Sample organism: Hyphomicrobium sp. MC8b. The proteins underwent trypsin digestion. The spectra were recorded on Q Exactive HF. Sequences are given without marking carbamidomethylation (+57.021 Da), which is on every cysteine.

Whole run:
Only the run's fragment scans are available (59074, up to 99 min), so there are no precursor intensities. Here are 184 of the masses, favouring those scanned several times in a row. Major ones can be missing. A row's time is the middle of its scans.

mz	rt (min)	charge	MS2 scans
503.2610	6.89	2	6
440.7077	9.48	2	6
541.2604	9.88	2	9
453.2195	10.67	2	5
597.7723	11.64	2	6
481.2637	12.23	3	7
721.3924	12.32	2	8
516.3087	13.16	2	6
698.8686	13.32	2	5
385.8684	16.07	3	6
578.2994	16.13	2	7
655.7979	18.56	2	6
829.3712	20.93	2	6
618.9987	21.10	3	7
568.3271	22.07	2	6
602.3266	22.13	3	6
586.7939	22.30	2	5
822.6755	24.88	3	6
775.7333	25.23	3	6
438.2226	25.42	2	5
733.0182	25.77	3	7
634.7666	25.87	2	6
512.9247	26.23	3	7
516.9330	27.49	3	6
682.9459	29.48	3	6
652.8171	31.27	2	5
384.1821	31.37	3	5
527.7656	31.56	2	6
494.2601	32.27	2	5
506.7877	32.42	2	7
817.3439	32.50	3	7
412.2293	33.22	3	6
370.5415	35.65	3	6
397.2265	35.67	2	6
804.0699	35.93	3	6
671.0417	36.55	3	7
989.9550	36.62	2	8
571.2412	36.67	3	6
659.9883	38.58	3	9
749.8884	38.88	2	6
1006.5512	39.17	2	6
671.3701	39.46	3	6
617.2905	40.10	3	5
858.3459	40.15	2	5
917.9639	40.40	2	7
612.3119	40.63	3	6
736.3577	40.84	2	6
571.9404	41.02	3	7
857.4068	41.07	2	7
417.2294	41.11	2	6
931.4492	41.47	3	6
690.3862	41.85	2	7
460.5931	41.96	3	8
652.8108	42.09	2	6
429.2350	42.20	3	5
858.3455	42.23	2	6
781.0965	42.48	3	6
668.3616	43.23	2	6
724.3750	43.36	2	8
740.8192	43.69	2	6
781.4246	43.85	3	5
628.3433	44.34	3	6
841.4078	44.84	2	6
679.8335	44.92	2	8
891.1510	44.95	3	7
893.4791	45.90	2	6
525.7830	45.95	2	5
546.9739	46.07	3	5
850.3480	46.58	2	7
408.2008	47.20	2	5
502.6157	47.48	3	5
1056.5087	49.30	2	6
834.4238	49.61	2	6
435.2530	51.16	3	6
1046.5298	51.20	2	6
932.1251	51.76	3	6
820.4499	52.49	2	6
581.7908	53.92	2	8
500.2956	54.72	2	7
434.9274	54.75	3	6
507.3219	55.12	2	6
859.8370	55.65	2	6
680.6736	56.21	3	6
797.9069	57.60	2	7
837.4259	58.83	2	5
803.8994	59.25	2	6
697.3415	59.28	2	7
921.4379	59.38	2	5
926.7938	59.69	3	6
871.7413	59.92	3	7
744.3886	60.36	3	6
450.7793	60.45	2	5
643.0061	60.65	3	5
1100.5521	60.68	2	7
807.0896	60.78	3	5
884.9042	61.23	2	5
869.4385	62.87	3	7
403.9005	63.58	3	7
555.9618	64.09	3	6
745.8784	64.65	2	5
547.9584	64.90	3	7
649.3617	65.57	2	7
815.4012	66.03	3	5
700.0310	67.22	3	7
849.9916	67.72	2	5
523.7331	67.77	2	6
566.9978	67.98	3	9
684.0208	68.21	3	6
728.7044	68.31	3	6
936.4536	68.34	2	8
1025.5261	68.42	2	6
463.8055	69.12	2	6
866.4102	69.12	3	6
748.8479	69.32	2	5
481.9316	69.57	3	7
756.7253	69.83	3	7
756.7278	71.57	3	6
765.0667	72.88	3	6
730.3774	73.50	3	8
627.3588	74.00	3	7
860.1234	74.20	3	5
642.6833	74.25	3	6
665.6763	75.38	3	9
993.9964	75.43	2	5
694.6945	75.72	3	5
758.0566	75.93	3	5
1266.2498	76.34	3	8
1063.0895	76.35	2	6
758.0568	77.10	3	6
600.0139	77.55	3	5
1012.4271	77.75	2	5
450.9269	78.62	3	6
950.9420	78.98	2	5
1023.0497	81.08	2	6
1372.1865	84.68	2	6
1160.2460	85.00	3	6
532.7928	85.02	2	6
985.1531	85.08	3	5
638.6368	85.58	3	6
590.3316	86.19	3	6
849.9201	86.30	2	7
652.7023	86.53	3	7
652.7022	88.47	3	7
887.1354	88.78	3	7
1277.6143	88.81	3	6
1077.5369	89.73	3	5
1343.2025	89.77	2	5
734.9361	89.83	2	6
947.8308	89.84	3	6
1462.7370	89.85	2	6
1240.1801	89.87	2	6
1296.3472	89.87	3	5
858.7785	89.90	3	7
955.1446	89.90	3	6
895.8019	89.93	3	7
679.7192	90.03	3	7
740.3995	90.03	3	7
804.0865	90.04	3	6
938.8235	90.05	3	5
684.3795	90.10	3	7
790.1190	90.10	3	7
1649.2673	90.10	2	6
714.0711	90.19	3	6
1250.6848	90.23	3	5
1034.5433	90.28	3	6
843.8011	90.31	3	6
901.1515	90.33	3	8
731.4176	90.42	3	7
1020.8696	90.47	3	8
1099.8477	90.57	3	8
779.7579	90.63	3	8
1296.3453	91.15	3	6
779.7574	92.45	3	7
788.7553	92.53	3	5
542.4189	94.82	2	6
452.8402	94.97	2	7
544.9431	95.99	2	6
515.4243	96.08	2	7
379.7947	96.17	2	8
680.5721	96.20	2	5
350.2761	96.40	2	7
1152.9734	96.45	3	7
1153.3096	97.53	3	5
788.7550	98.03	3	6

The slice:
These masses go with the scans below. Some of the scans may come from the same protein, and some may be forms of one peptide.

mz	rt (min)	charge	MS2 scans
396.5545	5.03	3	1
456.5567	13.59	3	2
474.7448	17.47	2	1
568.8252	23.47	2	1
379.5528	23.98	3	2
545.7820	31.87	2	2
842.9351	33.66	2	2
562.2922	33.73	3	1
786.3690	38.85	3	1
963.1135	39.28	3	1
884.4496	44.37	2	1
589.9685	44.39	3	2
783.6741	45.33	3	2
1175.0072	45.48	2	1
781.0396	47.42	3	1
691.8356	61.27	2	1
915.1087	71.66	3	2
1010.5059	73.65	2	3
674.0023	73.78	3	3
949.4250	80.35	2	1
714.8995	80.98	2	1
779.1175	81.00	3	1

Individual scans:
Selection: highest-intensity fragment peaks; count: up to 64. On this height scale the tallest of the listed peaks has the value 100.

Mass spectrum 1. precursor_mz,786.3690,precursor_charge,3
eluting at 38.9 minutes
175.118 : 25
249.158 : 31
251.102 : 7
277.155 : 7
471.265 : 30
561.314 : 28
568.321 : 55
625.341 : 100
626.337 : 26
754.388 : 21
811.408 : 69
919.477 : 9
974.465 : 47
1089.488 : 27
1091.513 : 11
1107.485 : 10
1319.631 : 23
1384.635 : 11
Match: IYQRPFGGM[+15.9949]TTDYGEGPPAQR [0.99]
Source protein: Succinate dehydrogenase flavoprotein subunit (SAMN04488557_3287, A0A1I7NSN5, Hyphomicrobium facile)
Matched peaks:
- y1, 175.118
- a2, 249.158
- b2, 277.155
- y4, 471.265
- b4, 561.314
- y5, 568.321
- y6, 625.341
- y7, 754.388
- y8, 811.408
- b8, 919.477
- y9, 974.465
- y10, 1089.488
- b12-CH4SO, 1319.631

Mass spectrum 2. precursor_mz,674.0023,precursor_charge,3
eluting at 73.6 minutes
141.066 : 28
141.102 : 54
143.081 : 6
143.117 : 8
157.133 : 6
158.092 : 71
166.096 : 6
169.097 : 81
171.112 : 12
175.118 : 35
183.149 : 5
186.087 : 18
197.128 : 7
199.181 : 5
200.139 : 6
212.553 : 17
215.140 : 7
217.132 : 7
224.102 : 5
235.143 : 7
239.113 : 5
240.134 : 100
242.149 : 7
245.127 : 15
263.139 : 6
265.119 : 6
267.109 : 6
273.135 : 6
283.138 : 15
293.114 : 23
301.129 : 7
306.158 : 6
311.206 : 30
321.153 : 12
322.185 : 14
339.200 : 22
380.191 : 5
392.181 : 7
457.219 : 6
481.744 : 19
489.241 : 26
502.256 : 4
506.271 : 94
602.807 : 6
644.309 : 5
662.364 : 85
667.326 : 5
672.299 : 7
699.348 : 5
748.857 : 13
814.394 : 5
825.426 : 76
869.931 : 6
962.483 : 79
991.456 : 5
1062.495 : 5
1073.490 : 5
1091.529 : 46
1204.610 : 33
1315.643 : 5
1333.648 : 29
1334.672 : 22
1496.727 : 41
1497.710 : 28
Match: NAPAAVYELEHYGVPFSR [0.99]
Source protein: Succinate dehydrogenase flavoprotein subunit (SAMN04488557_3287, A0A1I7NSN5, Hyphomicrobium facile)
Matched peaks:
- int AP-CO, 141.102
- int AA, 143.081
- int AV-CO, 143.117
- a2, 158.092
- int AP, 169.097
- int AV, 171.112
- y1, 175.118
- b2, 186.087
- int VP, 197.128
- int VY-CO, 235.143
- int EH-CO, 239.113
- int APA, 240.134
- int AAV, 242.149
- y2-NH3, 245.127
- int VY, 263.139
- int YE-CO, 265.119
- int EH, 267.109
- int HY-CO, 273.135
- b3, 283.138
- int YE, 293.114
- int HY, 301.129
- int PAAV, 339.200
- int LEH, 380.191
- int VYE, 392.181
- int HYGV, 457.219
- y8^2, 481.744
- y4-NH3, 489.241
- y4, 506.271
- y10^2, 602.807
- y6, 662.364
- y11^2, 667.326
- y12^2, 748.857
- y7, 825.426
- y8, 962.483
- y9, 1091.529
- y10, 1204.610
- y11-H2O, 1315.643
- y11, 1333.648
- y12, 1496.727
- b14-NH3, 1497.710

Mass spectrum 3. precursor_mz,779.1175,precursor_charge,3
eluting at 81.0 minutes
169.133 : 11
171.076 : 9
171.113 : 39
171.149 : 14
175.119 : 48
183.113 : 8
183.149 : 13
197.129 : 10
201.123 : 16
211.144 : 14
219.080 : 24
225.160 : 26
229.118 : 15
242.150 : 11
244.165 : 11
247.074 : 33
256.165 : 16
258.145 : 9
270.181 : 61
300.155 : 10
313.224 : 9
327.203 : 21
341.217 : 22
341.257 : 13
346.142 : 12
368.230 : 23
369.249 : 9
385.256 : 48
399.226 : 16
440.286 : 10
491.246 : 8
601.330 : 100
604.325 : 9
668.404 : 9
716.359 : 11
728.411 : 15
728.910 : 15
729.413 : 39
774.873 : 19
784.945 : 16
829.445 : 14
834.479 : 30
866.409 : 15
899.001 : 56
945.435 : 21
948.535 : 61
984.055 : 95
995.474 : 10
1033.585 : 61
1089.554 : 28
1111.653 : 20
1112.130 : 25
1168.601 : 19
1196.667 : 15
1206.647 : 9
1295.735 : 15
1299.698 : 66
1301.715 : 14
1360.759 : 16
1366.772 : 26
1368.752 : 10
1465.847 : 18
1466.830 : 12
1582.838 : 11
Match: unidentified

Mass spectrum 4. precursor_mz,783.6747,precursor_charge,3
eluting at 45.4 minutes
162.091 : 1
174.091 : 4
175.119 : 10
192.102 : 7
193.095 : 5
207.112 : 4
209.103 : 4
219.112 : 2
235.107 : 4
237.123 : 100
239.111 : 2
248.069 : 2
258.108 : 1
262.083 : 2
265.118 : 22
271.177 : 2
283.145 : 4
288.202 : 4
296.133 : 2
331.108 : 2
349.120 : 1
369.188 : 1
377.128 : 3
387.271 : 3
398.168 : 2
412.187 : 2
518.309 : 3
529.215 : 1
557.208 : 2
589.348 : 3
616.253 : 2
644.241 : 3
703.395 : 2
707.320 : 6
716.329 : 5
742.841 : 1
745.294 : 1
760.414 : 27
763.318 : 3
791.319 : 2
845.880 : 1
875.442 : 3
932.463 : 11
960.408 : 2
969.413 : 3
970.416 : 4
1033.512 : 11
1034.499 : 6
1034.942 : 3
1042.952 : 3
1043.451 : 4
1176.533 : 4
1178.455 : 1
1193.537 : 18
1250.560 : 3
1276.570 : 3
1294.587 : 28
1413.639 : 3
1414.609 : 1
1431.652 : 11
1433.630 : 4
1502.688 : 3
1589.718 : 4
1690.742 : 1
Match: TYFSCTSAHTCTGDGNAMVLR [0.99]
Source protein: Succinate dehydrogenase flavoprotein subunit (SAMN04488557_3287, A0A1I7NSN5, Hyphomicrobium facile)
Matched peaks:
- y1, 175.119
- int FS-CO, 207.112
- int AH, 209.103
- int FS, 235.107
- a2, 237.123
- int SC, 248.069
- b2, 265.118
- y2-NH3, 271.177
- y2, 288.202
- int SAH, 296.133
- int SCT-H2O, 331.108
- int SCT, 349.120
- y3, 387.271
- b3, 412.187
- y4, 518.309
- y5, 589.348
- y6, 703.395
- y13-H2O^2, 707.320
- y13^2, 716.329
- y14-H2O^2, 742.841
- y7, 760.414
- y16^2, 845.880
- y8, 875.442
- y9, 932.463
- y18-H2O^2, 960.408
- y18^2, 969.413
- y10, 1033.512
- y19^2, 1042.952
- y19^2+i, 1043.451
- y11, 1193.537
- y12-H2O, 1276.570
- y12, 1294.587
- y13-H2O, 1413.639
- y13-NH3, 1414.609
- y13, 1431.652
- y14, 1502.688
- y15, 1589.718
- y16, 1690.742

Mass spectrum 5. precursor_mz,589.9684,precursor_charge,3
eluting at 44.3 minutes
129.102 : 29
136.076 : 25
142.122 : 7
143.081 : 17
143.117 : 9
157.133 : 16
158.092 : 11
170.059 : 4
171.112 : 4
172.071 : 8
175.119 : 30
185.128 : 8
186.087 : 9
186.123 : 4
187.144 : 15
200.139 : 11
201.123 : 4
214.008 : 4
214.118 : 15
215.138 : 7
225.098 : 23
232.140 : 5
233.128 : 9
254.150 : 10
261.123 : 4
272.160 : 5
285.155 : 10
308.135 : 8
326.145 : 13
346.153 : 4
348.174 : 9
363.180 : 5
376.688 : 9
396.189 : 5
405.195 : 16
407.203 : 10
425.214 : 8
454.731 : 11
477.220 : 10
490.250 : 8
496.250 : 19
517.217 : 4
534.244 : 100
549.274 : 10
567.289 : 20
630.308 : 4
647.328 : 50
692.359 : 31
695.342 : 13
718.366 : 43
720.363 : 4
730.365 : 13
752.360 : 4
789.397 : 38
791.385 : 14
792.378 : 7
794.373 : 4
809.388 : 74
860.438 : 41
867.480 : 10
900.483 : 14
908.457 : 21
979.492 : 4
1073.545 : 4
Match: SHTVAAQGGVAAALGNMGR [0.99]
Source protein: Succinate dehydrogenase flavoprotein subunit (SAMN04488557_3287, A0A1I7NSN5, Hyphomicrobium facile)
Matched peaks:
- int AA, 143.081
- int VA-CO, 143.117
- int AL-CO, 157.133
- y1-NH3, 158.092
- int VA, 171.112
- int GN, 172.071
- y1, 175.119
- int AL, 185.128
- int QG, 186.087
- int TV, 201.123
- int GGV, 214.118
- b2, 225.098
- y2, 232.140
- int TVA-H2O, 254.150
- int TVA, 272.160
- int LGN, 285.155
- b3-H2O, 308.135
- b3, 326.145
- y3-NH3, 346.153
- b7^2, 348.174
- y3, 363.180
- b8^2, 376.688
- b9-H2O^2, 396.189
- b9^2, 405.195
- b4-H2O, 407.203
- b4, 425.214
- b10^2, 454.731
- y4, 477.220
- b11^2, 490.250
- b5, 496.250
- y5-NH3, 517.217
- y5, 534.244
- b6-H2O, 549.274
- b6, 567.289
- y6-NH3, 630.308
- y6, 647.328
- b7, 695.342
- y7, 718.366
- b8, 752.360
- y8, 789.397
- b9-H2O, 791.385
- b9, 809.388
- y9, 860.438
- b10, 908.457
- b11, 979.492
- y12, 1073.545

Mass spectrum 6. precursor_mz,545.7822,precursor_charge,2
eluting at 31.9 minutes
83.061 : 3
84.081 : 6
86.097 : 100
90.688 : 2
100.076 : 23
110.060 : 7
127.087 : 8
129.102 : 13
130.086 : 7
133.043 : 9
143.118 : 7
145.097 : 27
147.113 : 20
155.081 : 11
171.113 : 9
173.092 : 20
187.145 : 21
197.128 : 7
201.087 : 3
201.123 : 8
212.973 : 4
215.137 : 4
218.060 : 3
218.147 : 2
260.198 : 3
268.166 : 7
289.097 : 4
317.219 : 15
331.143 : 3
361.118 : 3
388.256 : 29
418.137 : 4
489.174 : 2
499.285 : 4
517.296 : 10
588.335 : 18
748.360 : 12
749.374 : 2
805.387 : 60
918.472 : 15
Match: ATLGCAEAGLK [0.99]
Source protein: Succinate dehydrogenase flavoprotein subunit (SAMN04488557_3287, A0A1I7NSN5, Hyphomicrobium facile)
Matched peaks:
- K-NH3 immonium, 84.081
- L/I immonium, 86.097
- y1-H2O, 129.102
- y1-NH3, 130.086
- C(cam) immonium, 133.043
- int LG-CO, 143.118
- a2, 145.097
- y1, 147.113
- b2-H2O, 155.081
- int LG, 171.113
- b2, 173.092
- int TL-CO, 187.145
- int TL-H2O, 197.128
- int AE, 201.087
- int TL, 215.137
- int GC, 218.060
- y2, 260.198
- b3-H2O, 268.166
- int GCA, 289.097
- y3, 317.219
- int LGC, 331.143
- int CAE, 361.118
- y4, 388.256
- int GCAE, 418.137
- y5-H2O, 499.285
- y5, 517.296
- y6, 588.335
- y7, 748.360
- y8, 805.387
- y9, 918.472

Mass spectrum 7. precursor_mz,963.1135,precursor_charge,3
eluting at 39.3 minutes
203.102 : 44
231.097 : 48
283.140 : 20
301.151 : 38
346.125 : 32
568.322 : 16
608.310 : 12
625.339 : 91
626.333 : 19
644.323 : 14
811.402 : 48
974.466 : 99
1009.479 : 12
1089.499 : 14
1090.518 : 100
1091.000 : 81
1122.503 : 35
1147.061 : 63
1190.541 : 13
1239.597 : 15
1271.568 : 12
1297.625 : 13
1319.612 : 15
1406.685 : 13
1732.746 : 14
Against scan 1, the neutral mass is about 530.23 Da heavier. Recurring here: that scan's y5, y6, y8, y9 and y10.
Match: TEDGKIYQRPFGGM[+15.9949]TTDYGEGPPAQR [0.90]
Source protein: Succinate dehydrogenase flavoprotein subunit (SAMN04488557_3287, A0A1I7NSN5, Hyphomicrobium facile)
Matched peaks:
- a2, 203.102
- b2, 231.097
- int DGK, 301.151
- b3, 346.125
- y5, 568.322
- y6-NH3, 608.310
- y6, 625.339
- b6, 644.323
- y8, 811.402
- y9, 974.466
- y10, 1089.499
- y20^2, 1122.503
- y11, 1190.541

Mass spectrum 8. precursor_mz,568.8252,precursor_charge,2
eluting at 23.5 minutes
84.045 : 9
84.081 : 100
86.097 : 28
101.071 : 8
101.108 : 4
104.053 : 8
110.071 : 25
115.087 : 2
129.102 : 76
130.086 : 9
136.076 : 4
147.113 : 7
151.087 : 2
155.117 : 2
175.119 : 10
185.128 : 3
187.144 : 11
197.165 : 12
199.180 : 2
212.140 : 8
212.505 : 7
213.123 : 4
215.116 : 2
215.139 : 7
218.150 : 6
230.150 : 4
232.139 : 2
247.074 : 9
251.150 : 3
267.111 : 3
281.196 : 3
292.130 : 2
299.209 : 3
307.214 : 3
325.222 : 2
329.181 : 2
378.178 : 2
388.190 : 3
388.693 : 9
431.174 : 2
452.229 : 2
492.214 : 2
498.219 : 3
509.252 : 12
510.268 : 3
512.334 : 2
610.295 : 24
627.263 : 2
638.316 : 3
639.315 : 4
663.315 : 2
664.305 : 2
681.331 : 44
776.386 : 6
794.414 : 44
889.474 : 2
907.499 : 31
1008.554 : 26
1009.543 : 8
Match: KTILATGGYGR [0.99]
Source protein: Succinate dehydrogenase flavoprotein subunit (SAMN04488557_3287, A0A1I7NSN5, Hyphomicrobium facile)
Matched peaks:
- K-NH3 immonium, 84.081
- L/I immonium, 86.097
- a1, 101.108
- Y immonium, 136.076
- y1, 175.119
- int LA, 185.128
- int TI-CO, 187.144
- b2-H2O, 212.140
- b2-NH3, 213.123
- y2-NH3, 215.116
- int TI, 215.139
- b2, 230.150
- y2, 232.139
- b3-H2O, 325.222
- y3-NH3, 378.178
- y4, 452.229
- y5, 509.252
- y6, 610.295
- y7-H2O, 663.315
- y7-NH3, 664.305
- y7, 681.331
- y8, 794.414
- y9, 907.499
- y10, 1008.554

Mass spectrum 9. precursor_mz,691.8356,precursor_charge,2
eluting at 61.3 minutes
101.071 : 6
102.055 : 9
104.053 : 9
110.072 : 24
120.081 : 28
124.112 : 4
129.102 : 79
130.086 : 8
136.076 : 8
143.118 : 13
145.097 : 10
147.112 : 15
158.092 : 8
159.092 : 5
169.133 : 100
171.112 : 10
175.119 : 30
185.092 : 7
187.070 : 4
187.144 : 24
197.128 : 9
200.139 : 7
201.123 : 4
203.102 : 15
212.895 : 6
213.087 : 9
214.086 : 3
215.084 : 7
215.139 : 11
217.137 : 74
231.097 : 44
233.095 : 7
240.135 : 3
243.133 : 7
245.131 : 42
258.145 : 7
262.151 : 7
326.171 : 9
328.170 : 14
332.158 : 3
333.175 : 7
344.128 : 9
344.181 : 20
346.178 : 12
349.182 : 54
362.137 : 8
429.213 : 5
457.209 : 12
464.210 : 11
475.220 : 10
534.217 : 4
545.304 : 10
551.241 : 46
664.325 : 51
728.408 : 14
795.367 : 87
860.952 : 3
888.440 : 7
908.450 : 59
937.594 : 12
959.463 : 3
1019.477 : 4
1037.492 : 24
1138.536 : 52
Match: LMTEIM[+15.9949]LSDASR [0.99]
Source protein: UDP-glucose 4-epimerase (SAMN04488557_0564, A0A1I7MWC8, Hyphomicrobium facile)
Matched peaks:
- E immonium, 102.055
- M immonium, 104.053
- y1-NH3, 158.092
- y1, 175.119
- a2, 217.137
- b2, 245.131
- y2, 262.151
- int TEI-H2O, 326.171
- b3-H2O, 328.170
- int MTE-H2O, 344.128
- int TEI, 344.181
- b3, 346.178
- int MTE, 362.137
- b4-H2O, 457.209
- b4, 475.220
- y7, 795.367
- y8, 908.450
- y9-H2O, 1019.477
- y9, 1037.492
- y10, 1138.536

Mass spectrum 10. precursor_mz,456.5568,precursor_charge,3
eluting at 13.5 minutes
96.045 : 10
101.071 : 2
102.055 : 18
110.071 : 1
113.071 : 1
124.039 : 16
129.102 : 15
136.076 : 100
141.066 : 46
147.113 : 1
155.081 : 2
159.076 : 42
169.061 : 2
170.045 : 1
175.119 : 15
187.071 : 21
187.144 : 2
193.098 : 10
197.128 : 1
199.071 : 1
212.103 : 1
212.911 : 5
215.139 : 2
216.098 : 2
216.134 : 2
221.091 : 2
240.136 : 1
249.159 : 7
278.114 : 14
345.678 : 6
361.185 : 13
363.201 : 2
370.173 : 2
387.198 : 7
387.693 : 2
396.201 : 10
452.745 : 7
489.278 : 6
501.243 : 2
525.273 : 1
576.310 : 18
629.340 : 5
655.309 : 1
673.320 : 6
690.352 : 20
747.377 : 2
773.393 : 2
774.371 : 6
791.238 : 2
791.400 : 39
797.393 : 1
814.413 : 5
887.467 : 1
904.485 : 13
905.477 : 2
Match: GEGGYLTNSKGER [0.99]
Source protein: Succinate dehydrogenase flavoprotein subunit (SAMN04488557_3287, A0A1I7NSN5, Hyphomicrobium facile)
Matched peaks:
- E immonium, 102.055
- Y immonium, 136.076
- a2, 159.076
- b2-H2O, 169.061
- y1, 175.119
- b2, 187.071
- int LT-CO, 187.144
- int GY-CO, 193.098
- int LT-H2O, 197.128
- int LT, 215.139
- a3, 216.098
- int SK, 216.134
- int GY, 221.091
- int GGY, 278.114
- y6^2, 345.678
- y3, 361.185
- y7-H2O^2, 387.198
- y7-NH3^2, 387.693
- y7^2, 396.201
- y8^2, 452.745
- y4, 489.278
- y9-H2O^2, 525.273
- y5, 576.310
- y6-NH3, 673.320
- y6, 690.352
- y7-H2O, 773.393
- y7-NH3, 774.371
- y7, 791.400
- y8, 904.485

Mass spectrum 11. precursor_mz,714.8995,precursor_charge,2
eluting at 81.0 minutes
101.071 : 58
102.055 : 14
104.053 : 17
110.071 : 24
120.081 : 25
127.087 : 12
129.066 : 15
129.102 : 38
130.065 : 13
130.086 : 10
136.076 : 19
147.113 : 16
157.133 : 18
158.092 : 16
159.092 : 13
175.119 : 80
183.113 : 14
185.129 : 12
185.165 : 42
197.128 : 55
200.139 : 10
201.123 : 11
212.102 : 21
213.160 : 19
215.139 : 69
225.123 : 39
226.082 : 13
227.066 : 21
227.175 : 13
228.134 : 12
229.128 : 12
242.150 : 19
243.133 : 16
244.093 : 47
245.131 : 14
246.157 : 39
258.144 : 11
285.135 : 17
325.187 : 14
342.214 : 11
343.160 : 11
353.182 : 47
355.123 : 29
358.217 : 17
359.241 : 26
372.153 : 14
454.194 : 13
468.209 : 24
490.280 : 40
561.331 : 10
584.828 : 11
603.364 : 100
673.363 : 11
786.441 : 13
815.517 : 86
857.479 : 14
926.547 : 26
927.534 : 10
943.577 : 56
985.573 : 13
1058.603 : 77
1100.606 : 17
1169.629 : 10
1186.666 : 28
Match: E[+14.0157]VQDQVILMIAR [0.90]
Matched peaks:
- Q immonium, 101.071
- M immonium, 104.053
- int IA-CO, 157.133
- y1-NH3, 158.092
- y1, 175.119
- int IA, 185.129
- int VI-CO, 185.165
- int VQ-CO, 200.139
- int VI, 213.160
- a2, 215.139
- b2-H2O, 225.123
- int IL, 227.175
- int VQ, 228.134
- y2-NH3, 229.128
- b2, 243.133
- int QD, 244.093
- int LM, 245.131
- y2, 246.157
- y3-NH3, 342.214
- int VQD, 343.160
- b3-H2O, 353.182
- int ILM, 358.217
- y3, 359.241
- int QDQ, 372.153
- b4-H2O, 468.209
- y4, 490.280
- y10-H2O^2, 584.828
- y5, 603.364
- y7, 815.517
- y8-NH3, 926.547
- y8, 943.577
- y9, 1058.603
- y10-NH3, 1169.629
- y10, 1186.666

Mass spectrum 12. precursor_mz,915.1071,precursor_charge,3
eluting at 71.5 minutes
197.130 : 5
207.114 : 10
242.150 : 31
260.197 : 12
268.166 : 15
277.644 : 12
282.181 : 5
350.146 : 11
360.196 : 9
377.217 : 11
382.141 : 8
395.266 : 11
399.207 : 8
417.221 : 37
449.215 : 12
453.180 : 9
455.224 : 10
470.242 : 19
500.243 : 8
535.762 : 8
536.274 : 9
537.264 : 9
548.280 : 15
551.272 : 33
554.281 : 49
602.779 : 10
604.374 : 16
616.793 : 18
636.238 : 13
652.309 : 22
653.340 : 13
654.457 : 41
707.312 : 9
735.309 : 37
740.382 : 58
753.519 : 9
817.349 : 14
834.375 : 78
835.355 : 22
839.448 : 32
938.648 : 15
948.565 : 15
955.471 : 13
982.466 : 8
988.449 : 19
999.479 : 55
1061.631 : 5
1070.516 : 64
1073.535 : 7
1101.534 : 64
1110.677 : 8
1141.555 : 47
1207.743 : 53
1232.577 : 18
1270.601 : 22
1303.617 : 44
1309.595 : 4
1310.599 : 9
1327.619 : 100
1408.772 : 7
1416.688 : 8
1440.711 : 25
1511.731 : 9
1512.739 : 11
Match: DGNPDHVVPGLMAIGEAACVSVHGANR [0.99]
Source protein: a variant or close relative of Succinate dehydrogenase flavoprotein subunit (SAMN04488557_3287, A0A1I7NSN5, Hyphomicrobium facile)
Matched peaks:
- int VP, 197.130
- int AIG, 242.150
- int PGL, 268.166
- y5^2, 277.644
- int PDH, 350.146
- y3, 360.196
- int PGLM, 399.207
- y4, 417.221
- int PDHV, 449.215
- int PGLMA, 470.242
- y9^2, 500.243
- y10^2, 535.762
- int PDHVV, 548.280
- b11^2, 551.272
- y5, 554.281
- b12^2, 616.793
- b6, 636.238
- b13^2, 652.309
- y6, 653.340
- a7, 707.312
- b7, 735.309
- y7, 740.382
- b8-NH3, 817.349
- b8, 834.375
- y8, 839.448
- y19^2, 955.471
- b10, 988.449
- y9, 999.479
- y10, 1070.516
- a11, 1073.535
- b11, 1101.534
- y11, 1141.555
- b12, 1232.577
- y12, 1270.601
- b13, 1303.617
- y13-H2O, 1309.595
- y13-NH3, 1310.599
- y13, 1327.619
- b14, 1416.688
- y14, 1440.711
- y15, 1511.731
- y15+i, 1512.739

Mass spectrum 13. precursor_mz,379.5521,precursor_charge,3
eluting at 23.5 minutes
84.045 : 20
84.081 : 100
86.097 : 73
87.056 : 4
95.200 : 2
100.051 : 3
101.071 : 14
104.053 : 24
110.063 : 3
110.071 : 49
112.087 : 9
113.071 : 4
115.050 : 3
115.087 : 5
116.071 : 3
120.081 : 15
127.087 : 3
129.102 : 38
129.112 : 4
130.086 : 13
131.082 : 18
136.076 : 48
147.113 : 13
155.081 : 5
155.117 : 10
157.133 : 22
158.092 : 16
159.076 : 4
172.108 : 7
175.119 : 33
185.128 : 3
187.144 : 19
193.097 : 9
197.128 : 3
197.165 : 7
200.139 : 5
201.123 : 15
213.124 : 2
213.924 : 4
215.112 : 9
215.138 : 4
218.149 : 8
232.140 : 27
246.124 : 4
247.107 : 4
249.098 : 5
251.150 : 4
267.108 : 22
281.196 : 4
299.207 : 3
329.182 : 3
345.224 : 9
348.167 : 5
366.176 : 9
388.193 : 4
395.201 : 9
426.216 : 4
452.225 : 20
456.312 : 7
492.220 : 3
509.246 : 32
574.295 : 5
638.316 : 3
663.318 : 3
Same neutral mass as scan 8, in a different charge state and at about the same time. The peaks in common include that scan's y1, y2, y4 and y5.
Match: KTILATGGYGR [0.99]
Source protein: Succinate dehydrogenase flavoprotein subunit (SAMN04488557_3287, A0A1I7NSN5, Hyphomicrobium facile)
Matched peaks:
- K-NH3 immonium, 84.081
- L/I immonium, 86.097
- R-NH3 immonium, 112.087
- R immonium, 129.112
- Y immonium, 136.076
- y1-NH3, 158.092
- y1, 175.119
- b2-NH3, 213.124
- y2-NH3, 215.112
- y2, 232.140
- y3, 395.201
- y4, 452.225
- y5-NH3, 492.220
- y5, 509.246
- y7-H2O, 663.318

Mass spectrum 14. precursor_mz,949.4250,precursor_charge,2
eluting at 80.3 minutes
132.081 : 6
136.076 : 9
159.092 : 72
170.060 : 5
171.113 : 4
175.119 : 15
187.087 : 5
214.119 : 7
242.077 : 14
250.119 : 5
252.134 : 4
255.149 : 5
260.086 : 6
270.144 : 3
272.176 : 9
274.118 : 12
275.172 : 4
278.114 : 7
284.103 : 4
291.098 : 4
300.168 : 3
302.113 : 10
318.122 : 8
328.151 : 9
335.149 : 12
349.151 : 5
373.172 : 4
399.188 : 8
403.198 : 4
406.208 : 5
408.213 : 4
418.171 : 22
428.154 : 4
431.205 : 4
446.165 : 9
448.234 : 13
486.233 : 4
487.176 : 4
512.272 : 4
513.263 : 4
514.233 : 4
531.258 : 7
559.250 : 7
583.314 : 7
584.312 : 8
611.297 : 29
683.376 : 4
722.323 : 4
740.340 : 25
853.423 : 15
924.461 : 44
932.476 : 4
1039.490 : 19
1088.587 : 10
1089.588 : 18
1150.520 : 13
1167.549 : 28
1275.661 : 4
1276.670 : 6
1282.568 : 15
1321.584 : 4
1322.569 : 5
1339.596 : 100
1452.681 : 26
Match: GSDWLGDQDAIEYLCR [0.99]
Source protein: Succinate dehydrogenase flavoprotein subunit (SAMN04488557_3287, A0A1I7NSN5, Hyphomicrobium facile)
Matched peaks:
- Y immonium, 136.076
- W immonium, 159.092
- int LG, 171.113
- y1, 175.119
- b3-H2O, 242.077
- b3, 260.086
- int WL-CO, 272.176
- int DW-CO, 274.118
- int WL, 300.168
- int DW, 302.113
- y2-NH3, 318.122
- y2, 335.149
- a4, 418.171
- b4-H2O, 428.154
- y3-NH3, 431.205
- b4, 446.165
- y3, 448.234
- a5, 531.258
- b5, 559.250
- y4, 611.297
- y5-H2O, 722.323
- y5, 740.340
- y6, 853.423
- y7, 924.461
- y8, 1039.490
- y9-NH3, 1150.520
- y9, 1167.549
- y10, 1282.568
- y11-H2O, 1321.584
- y11-NH3, 1322.569
- y11, 1339.596
- y12, 1452.681

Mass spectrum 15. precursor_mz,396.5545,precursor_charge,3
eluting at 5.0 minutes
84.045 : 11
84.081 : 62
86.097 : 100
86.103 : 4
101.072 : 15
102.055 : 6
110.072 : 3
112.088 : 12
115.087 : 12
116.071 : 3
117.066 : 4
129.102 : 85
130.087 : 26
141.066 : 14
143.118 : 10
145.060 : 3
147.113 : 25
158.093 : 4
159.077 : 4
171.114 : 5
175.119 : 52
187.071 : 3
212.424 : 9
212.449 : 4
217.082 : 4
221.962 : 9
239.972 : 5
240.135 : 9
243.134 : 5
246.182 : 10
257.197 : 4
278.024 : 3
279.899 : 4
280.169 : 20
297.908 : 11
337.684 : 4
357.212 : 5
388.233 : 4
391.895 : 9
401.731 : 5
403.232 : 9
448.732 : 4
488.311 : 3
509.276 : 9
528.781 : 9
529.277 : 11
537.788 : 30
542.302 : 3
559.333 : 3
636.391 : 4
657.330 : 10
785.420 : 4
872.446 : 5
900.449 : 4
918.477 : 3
Match: LGSQKDRVER [0.99]
Matched peaks:
- E-H2O immonium, 84.045
- K-NH3 immonium, 84.081
- L/I immonium, 86.097
- Q immonium, 101.072
- E immonium, 102.055
- R-NH3 immonium, 112.088
- int GS-CO, 117.066
- a2, 143.118
- int GS, 145.060
- y1-NH3, 158.093
- b2, 171.114
- y1, 175.119
- b3-H2O, 240.135
- y4^2, 280.169
- y5^2, 337.684
- y6^2, 401.731
- y3, 403.232
- y8^2, 509.276
- y9-H2O^2, 528.781
- y9-NH3^2, 529.277
- y9^2, 537.788
- y4-NH3, 542.302
- y4, 559.333
- y5-NH3, 657.330

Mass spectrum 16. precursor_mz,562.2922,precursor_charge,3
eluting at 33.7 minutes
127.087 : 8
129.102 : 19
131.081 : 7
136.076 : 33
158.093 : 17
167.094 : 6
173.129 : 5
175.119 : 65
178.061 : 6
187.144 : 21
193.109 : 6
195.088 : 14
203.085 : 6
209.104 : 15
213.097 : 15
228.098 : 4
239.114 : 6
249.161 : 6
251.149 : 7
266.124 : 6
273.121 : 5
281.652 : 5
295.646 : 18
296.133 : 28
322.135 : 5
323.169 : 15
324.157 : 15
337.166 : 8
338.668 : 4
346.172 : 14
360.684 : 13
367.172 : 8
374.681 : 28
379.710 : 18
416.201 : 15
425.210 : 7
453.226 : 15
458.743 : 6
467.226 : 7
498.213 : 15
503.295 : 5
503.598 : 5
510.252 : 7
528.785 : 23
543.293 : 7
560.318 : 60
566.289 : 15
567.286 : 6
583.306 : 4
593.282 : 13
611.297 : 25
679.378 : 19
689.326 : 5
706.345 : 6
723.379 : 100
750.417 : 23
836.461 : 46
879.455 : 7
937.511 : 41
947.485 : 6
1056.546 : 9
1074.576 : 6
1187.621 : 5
Match: TGHAMLHTLYGQSLR [0.99]
Source protein: Succinate dehydrogenase flavoprotein subunit (SAMN04488557_3287, A0A1I7NSN5, Hyphomicrobium facile)
Matched peaks:
- a2, 131.081
- Y immonium, 136.076
- y1-NH3, 158.093
- int GH-CO, 167.094
- y1, 175.119
- int GH, 195.088
- int AM, 203.085
- int HA, 209.104
- int HT, 239.114
- int LH, 251.149
- int GHA, 266.124
- int GQS, 273.121
- b3, 296.133
- b4, 367.172
- b7^2, 374.681
- b8-H2O^2, 416.201
- b8^2, 425.210
- int HAML, 453.226
- b5, 498.213
- y4, 503.295
- y9-H2O^2, 528.785
- y5-NH3, 543.293
- y5, 560.318
- a6, 583.306
- b6-H2O, 593.282
- b6, 611.297
- y6-NH3, 706.345
- y6, 723.379
- y7, 836.461
- y8, 937.511
- y9-H2O, 1056.546
- y9, 1074.576

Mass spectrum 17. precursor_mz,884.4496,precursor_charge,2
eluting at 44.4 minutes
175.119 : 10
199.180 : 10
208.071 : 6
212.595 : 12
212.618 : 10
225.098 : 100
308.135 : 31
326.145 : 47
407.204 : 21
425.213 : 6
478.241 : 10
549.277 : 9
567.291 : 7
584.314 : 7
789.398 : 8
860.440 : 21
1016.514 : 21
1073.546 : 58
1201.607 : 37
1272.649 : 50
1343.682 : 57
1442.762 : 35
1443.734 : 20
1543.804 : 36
The same neutral mass as scan 5, at another charge and at about the same time. Shared peaks include scan 5's b2, b3, b4, b6, y1, y8, y9 and y12.
Match: SHTVAAQGGVAAALGNMGR [0.99]
Source protein: Succinate dehydrogenase flavoprotein subunit (SAMN04488557_3287, A0A1I7NSN5, Hyphomicrobium facile)
Matched peaks:
- y1, 175.119
- b2, 225.098
- b3-H2O, 308.135
- b3, 326.145
- b4-H2O, 407.204
- b4, 425.213
- b5-H2O, 478.241
- b6-H2O, 549.277
- b6, 567.291
- y8, 789.398
- y9, 860.440
- y11, 1016.514
- y12, 1073.546
- y13, 1201.607
- y14, 1272.649
- y15, 1343.682
- y16, 1442.762
- y17, 1543.804

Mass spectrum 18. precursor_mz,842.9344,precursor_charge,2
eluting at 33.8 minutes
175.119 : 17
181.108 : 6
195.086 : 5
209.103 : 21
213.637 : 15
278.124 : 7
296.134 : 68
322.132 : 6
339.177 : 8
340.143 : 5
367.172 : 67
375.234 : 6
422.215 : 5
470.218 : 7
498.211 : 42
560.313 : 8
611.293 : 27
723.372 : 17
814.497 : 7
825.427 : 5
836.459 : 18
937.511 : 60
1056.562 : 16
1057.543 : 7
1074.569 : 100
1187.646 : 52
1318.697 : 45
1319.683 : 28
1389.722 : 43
Same neutral mass as scan 16, in a different charge state and at about the same time. Recurring here: that scan's b5, b6, y1, y5, y6, y7, y8 and y9.
Match: TGHAMLHTLYGQSLR [0.99]
Source protein: Succinate dehydrogenase flavoprotein subunit (SAMN04488557_3287, A0A1I7NSN5, Hyphomicrobium facile)
Matched peaks:
- y1, 175.119
- int HA-CO, 181.108
- int GH, 195.086
- int HA, 209.103
- b3-H2O, 278.124
- b3, 296.134
- a4, 339.177
- int HAM, 340.143
- b4, 367.172
- y3, 375.234
- a5, 470.218
- b5, 498.211
- y5, 560.313
- b6, 611.293
- y6, 723.372
- y7, 836.459
- y8, 937.511
- y9-H2O, 1056.562
- y9-NH3, 1057.543
- y9, 1074.569
- y10, 1187.646
- y11, 1318.697
- y12, 1389.722

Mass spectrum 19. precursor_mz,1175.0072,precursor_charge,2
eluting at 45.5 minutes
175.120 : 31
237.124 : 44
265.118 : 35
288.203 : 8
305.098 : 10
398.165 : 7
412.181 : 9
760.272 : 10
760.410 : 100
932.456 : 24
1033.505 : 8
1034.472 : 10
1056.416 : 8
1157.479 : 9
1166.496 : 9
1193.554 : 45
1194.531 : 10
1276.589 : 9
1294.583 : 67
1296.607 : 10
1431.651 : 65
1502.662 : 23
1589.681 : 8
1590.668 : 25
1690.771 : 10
The same neutral mass as scan 4, at another charge and at about the same time. Shared peaks include scan 4's y7, y9, y10, y11, y12, y13, y14 and y16.
Match: TYFSCTSAHTCTGDGNAMVLR [0.99]
Source protein: Succinate dehydrogenase flavoprotein subunit (SAMN04488557_3287, A0A1I7NSN5, Hyphomicrobium facile)
Matched peaks:
- y1, 175.120
- a2, 237.124
- b2, 265.118
- y2, 288.203
- b3, 412.181
- y7, 760.410
- y9, 932.456
- y10, 1033.505
- p-NH3^2, 1166.496
- y11, 1193.554
- y12-H2O, 1276.589
- y12, 1294.583
- y13, 1431.651
- y14, 1502.662
- y16, 1690.771

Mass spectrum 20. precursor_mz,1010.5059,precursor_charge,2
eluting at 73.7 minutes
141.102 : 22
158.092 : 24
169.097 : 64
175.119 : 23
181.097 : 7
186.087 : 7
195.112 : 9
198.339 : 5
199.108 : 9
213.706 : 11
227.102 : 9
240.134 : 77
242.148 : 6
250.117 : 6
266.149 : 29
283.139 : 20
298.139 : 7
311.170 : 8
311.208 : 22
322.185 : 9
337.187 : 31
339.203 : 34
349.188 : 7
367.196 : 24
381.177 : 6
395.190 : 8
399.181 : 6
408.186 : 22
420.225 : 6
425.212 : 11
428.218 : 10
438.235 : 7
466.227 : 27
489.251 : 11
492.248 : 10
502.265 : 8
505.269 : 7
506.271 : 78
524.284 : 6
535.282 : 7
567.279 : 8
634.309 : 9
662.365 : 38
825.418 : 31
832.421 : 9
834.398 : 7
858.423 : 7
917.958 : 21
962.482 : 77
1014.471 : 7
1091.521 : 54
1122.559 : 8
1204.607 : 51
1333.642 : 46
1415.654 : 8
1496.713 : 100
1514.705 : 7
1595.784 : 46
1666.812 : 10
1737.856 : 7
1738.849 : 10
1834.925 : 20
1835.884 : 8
The same neutral mass as scan 2, in a different charge state and at about the same time. Recurring here: scan 2's y4, y6, y7, y8, y9, y10, y11 and y12.
Match: NAPAAVYELEHYGVPFSR [0.90]
Source protein: Succinate dehydrogenase flavoprotein subunit (SAMN04488557_3287, A0A1I7NSN5, Hyphomicrobium facile)
Matched peaks:
- int AP-CO, 141.102
- a2, 158.092
- int AP, 169.097
- y1, 175.119
- b2, 186.087
- int APA, 240.134
- int AAV, 242.148
- b3, 283.139
- int APAA, 311.170
- int PAAV, 339.203
- b5-NH3, 408.186
- b5, 425.212
- y4-NH3, 489.251
- int PAAVY, 502.265
- y4, 506.271
- b6, 524.284
- y6, 662.365
- y7, 825.418
- y16^2, 917.958
- y8, 962.482
- y9, 1091.521
- y10, 1204.607
- y11, 1333.642
- b13, 1415.654
- y12, 1496.713
- b14, 1514.705
- y13, 1595.784
- y14, 1666.812
- y15, 1737.856
- y15+i, 1738.849
- y16, 1834.925

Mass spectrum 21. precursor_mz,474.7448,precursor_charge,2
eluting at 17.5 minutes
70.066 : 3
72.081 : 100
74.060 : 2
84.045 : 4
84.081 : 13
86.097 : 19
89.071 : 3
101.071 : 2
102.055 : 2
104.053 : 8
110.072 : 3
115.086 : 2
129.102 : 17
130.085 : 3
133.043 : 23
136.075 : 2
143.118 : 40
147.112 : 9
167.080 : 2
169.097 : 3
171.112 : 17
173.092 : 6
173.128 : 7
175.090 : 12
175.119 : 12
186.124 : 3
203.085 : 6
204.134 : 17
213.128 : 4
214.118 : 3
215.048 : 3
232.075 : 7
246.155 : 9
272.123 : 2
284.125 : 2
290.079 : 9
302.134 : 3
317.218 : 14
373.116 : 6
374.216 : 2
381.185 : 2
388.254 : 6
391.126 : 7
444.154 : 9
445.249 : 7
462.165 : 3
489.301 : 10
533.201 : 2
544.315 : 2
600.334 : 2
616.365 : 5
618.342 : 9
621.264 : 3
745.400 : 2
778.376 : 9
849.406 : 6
Match: VACETAIGK [0.70] / VACETALGK [0.30]
Source protein: UDP-glucose 4-epimerase (SAMN04488557_0564, A0A1I7MWC8, Hyphomicrobium facile)
Matched peaks under the best match:
- V immonium, 72.081
- T immonium, 74.060
- E-H2O immonium, 84.045
- K-NH3 immonium, 84.081
- L/I immonium, 86.097
- E immonium, 102.055
- y1-H2O, 129.102
- y1-NH3, 130.085
- C(cam) immonium, 133.043
- a2, 143.118
- y1, 147.112
- b2, 171.112
- int TA, 173.092
- y2-H2O, 186.124
- y2, 204.134
- int AC, 232.075
- int ETA-H2O, 284.125
- int CE, 290.079
- int ETA, 302.134
- y3, 317.218
- int CET-H2O, 373.116
- y4, 388.254
- int CET, 391.126
- int ACET, 462.165
- y5, 489.301
- y6-H2O, 600.334
- y6, 618.342
- y7, 778.376
- y8, 849.406

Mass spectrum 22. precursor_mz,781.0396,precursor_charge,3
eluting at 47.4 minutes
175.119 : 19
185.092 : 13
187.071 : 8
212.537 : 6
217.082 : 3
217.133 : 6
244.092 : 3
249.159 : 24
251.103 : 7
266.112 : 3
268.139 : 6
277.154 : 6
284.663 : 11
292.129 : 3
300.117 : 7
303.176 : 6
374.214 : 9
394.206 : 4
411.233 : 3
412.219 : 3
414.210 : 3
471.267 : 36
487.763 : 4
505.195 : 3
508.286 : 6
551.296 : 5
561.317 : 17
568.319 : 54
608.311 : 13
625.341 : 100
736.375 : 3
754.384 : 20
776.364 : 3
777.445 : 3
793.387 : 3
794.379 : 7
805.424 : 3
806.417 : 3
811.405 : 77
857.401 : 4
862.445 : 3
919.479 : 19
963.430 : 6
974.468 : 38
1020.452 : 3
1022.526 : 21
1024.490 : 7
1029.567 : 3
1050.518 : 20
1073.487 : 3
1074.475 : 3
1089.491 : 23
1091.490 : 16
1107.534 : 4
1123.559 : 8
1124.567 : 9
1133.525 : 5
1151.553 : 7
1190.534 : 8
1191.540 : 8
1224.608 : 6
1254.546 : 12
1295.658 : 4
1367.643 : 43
Relative to scan 1, this peptide measures about 15.99 Da lighter. Shared peaks include that scan's y1, y4, y5, y6, y7, y8, y9 and y10.
Match: IYQRPFGGMTTDYGEGPPAQR [0.99]
Source protein: Succinate dehydrogenase flavoprotein subunit (SAMN04488557_3287, A0A1I7NSN5, Hyphomicrobium facile)
Matched peaks:
- y1, 175.119
- int GE, 187.071
- int TD, 217.082
- int GEG, 244.092
- a2, 249.159
- b2, 277.154
- y5^2, 284.663
- int YQ, 292.129
- y2, 303.176
- y3, 374.214
- int PPAQ, 394.206
- y4, 471.267
- y5-NH3, 551.296
- b4, 561.317
- y5, 568.319
- y6-NH3, 608.311
- y6, 625.341
- y7-H2O, 736.375
- y7, 754.384
- y8-H2O, 793.387
- y8, 811.405
- b7, 862.445
- b8, 919.479
- y9, 974.468
- a9, 1022.526
- b9, 1050.518
- y10, 1089.491
- b10, 1151.553
- y11, 1190.534
- y11+i, 1191.540
- b12, 1367.643

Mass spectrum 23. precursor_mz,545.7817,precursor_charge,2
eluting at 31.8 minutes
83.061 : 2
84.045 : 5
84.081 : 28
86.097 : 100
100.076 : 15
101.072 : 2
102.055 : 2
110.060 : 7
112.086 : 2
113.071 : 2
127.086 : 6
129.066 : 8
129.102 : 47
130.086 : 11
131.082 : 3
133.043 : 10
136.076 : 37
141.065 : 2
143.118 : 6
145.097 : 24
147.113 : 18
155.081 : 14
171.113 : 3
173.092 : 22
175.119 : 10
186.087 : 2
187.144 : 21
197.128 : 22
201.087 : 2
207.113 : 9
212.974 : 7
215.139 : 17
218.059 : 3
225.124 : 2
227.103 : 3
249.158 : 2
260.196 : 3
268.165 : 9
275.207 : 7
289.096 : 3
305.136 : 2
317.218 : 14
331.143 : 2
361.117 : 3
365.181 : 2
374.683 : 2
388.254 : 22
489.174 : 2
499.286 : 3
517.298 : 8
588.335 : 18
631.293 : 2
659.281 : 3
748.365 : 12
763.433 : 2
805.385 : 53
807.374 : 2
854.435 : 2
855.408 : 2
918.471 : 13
The same precursor as scan 6 and at about the same time. The peaks in common include that scan's y2, y3, y4, y5, y6, y7, y8 and y9.
Match: ATLGCAEAGLK [0.99]
Source protein: Succinate dehydrogenase flavoprotein subunit (SAMN04488557_3287, A0A1I7NSN5, Hyphomicrobium facile)
Matched peaks:
- E-H2O immonium, 84.045
- K-NH3 immonium, 84.081
- L/I immonium, 86.097
- int AG-CO, 101.072
- E immonium, 102.055
- int AG, 129.066
- y1-H2O, 129.102
- y1-NH3, 130.086
- C(cam) immonium, 133.043
- int LG-CO, 143.118
- a2, 145.097
- y1, 147.113
- b2-H2O, 155.081
- int LG, 171.113
- b2, 173.092
- int TL-CO, 187.144
- int TL-H2O, 197.128
- int AE, 201.087
- int TL, 215.139
- int GC, 218.059
- y2, 260.196
- b3-H2O, 268.165
- int GCA, 289.096
- y3, 317.218
- int LGC, 331.143
- int CAE, 361.117
- y7^2, 374.683
- y4, 388.254
- y5-H2O, 499.286
- y5, 517.298
- y6, 588.335
- y7, 748.365
- y8, 805.385
- y9, 918.471

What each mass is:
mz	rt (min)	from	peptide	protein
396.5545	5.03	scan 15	LGSQKDRVER	-
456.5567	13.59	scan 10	GEGGYLTNSKGER	Succinate dehydrogenase flavoprotein subunit (A0A1I7NSN5)
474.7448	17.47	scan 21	VACETAIGK (I or L uncertain)	UDP-glucose 4-epimerase (A0A1I7MWC8)
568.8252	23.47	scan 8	KTILATGGYGR	Succinate dehydrogenase flavoprotein subunit (A0A1I7NSN5)
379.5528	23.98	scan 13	KTILATGGYGR	Succinate dehydrogenase flavoprotein subunit (A0A1I7NSN5)
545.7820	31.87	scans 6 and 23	ATLGCAEAGLK	Succinate dehydrogenase flavoprotein subunit (A0A1I7NSN5)
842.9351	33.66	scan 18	TGHAMLHTLYGQSLR	Succinate dehydrogenase flavoprotein subunit (A0A1I7NSN5)
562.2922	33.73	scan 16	TGHAMLHTLYGQSLR	Succinate dehydrogenase flavoprotein subunit (A0A1I7NSN5)
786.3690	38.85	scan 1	IYQRPFGGM[+15.9949]TTDYGEGPPAQR	Succinate dehydrogenase flavoprotein subunit (A0A1I7NSN5)
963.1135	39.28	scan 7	TEDGKIYQRPFGGM[+15.9949]TTDYGEGPPAQR	Succinate dehydrogenase flavoprotein subunit (A0A1I7NSN5)
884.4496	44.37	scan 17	SHTVAAQGGVAAALGNMGR	Succinate dehydrogenase flavoprotein subunit (A0A1I7NSN5)
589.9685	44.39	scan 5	SHTVAAQGGVAAALGNMGR	Succinate dehydrogenase flavoprotein subunit (A0A1I7NSN5)
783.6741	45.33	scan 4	TYFSCTSAHTCTGDGNAMVLR	Succinate dehydrogenase flavoprotein subunit (A0A1I7NSN5)
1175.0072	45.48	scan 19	TYFSCTSAHTCTGDGNAMVLR	Succinate dehydrogenase flavoprotein subunit (A0A1I7NSN5)
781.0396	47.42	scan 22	IYQRPFGGMTTDYGEGPPAQR	Succinate dehydrogenase flavoprotein subunit (A0A1I7NSN5)
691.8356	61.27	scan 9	LMTEIM[+15.9949]LSDASR	UDP-glucose 4-epimerase (A0A1I7MWC8)
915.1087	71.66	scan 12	DGNPDHVVPGLMAIGEAACVSVHGANR	a variant or close relative of Succinate dehydrogenase flavoprotein subunit (A0A1I7NSN5)
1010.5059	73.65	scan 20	NAPAAVYELEHYGVPFSR	Succinate dehydrogenase flavoprotein subunit (A0A1I7NSN5)
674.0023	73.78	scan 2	NAPAAVYELEHYGVPFSR	Succinate dehydrogenase flavoprotein subunit (A0A1I7NSN5)
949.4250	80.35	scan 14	GSDWLGDQDAIEYLCR	Succinate dehydrogenase flavoprotein subunit (A0A1I7NSN5)
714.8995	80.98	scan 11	E[+14.0157]VQDQVILMIAR	-
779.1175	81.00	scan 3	unlabelled	-

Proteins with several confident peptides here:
- Scans 1, 2, 4, 5, 6, 7, 8, 10, 12, 13, 14, 16, 17, 18, 19, 20, 22 and 23: 11 peptides of Succinate dehydrogenase flavoprotein subunit (SAMN04488557_3287, A0A1I7NSN5, Hyphomicrobium facile) or of its close relatives.
- Scans 9 and 21: 2 peptides of UDP-glucose 4-epimerase (SAMN04488557_0564, A0A1I7MWC8, Hyphomicrobium facile). These scans cover residues 146-157 and 193-201 of its 333 residues.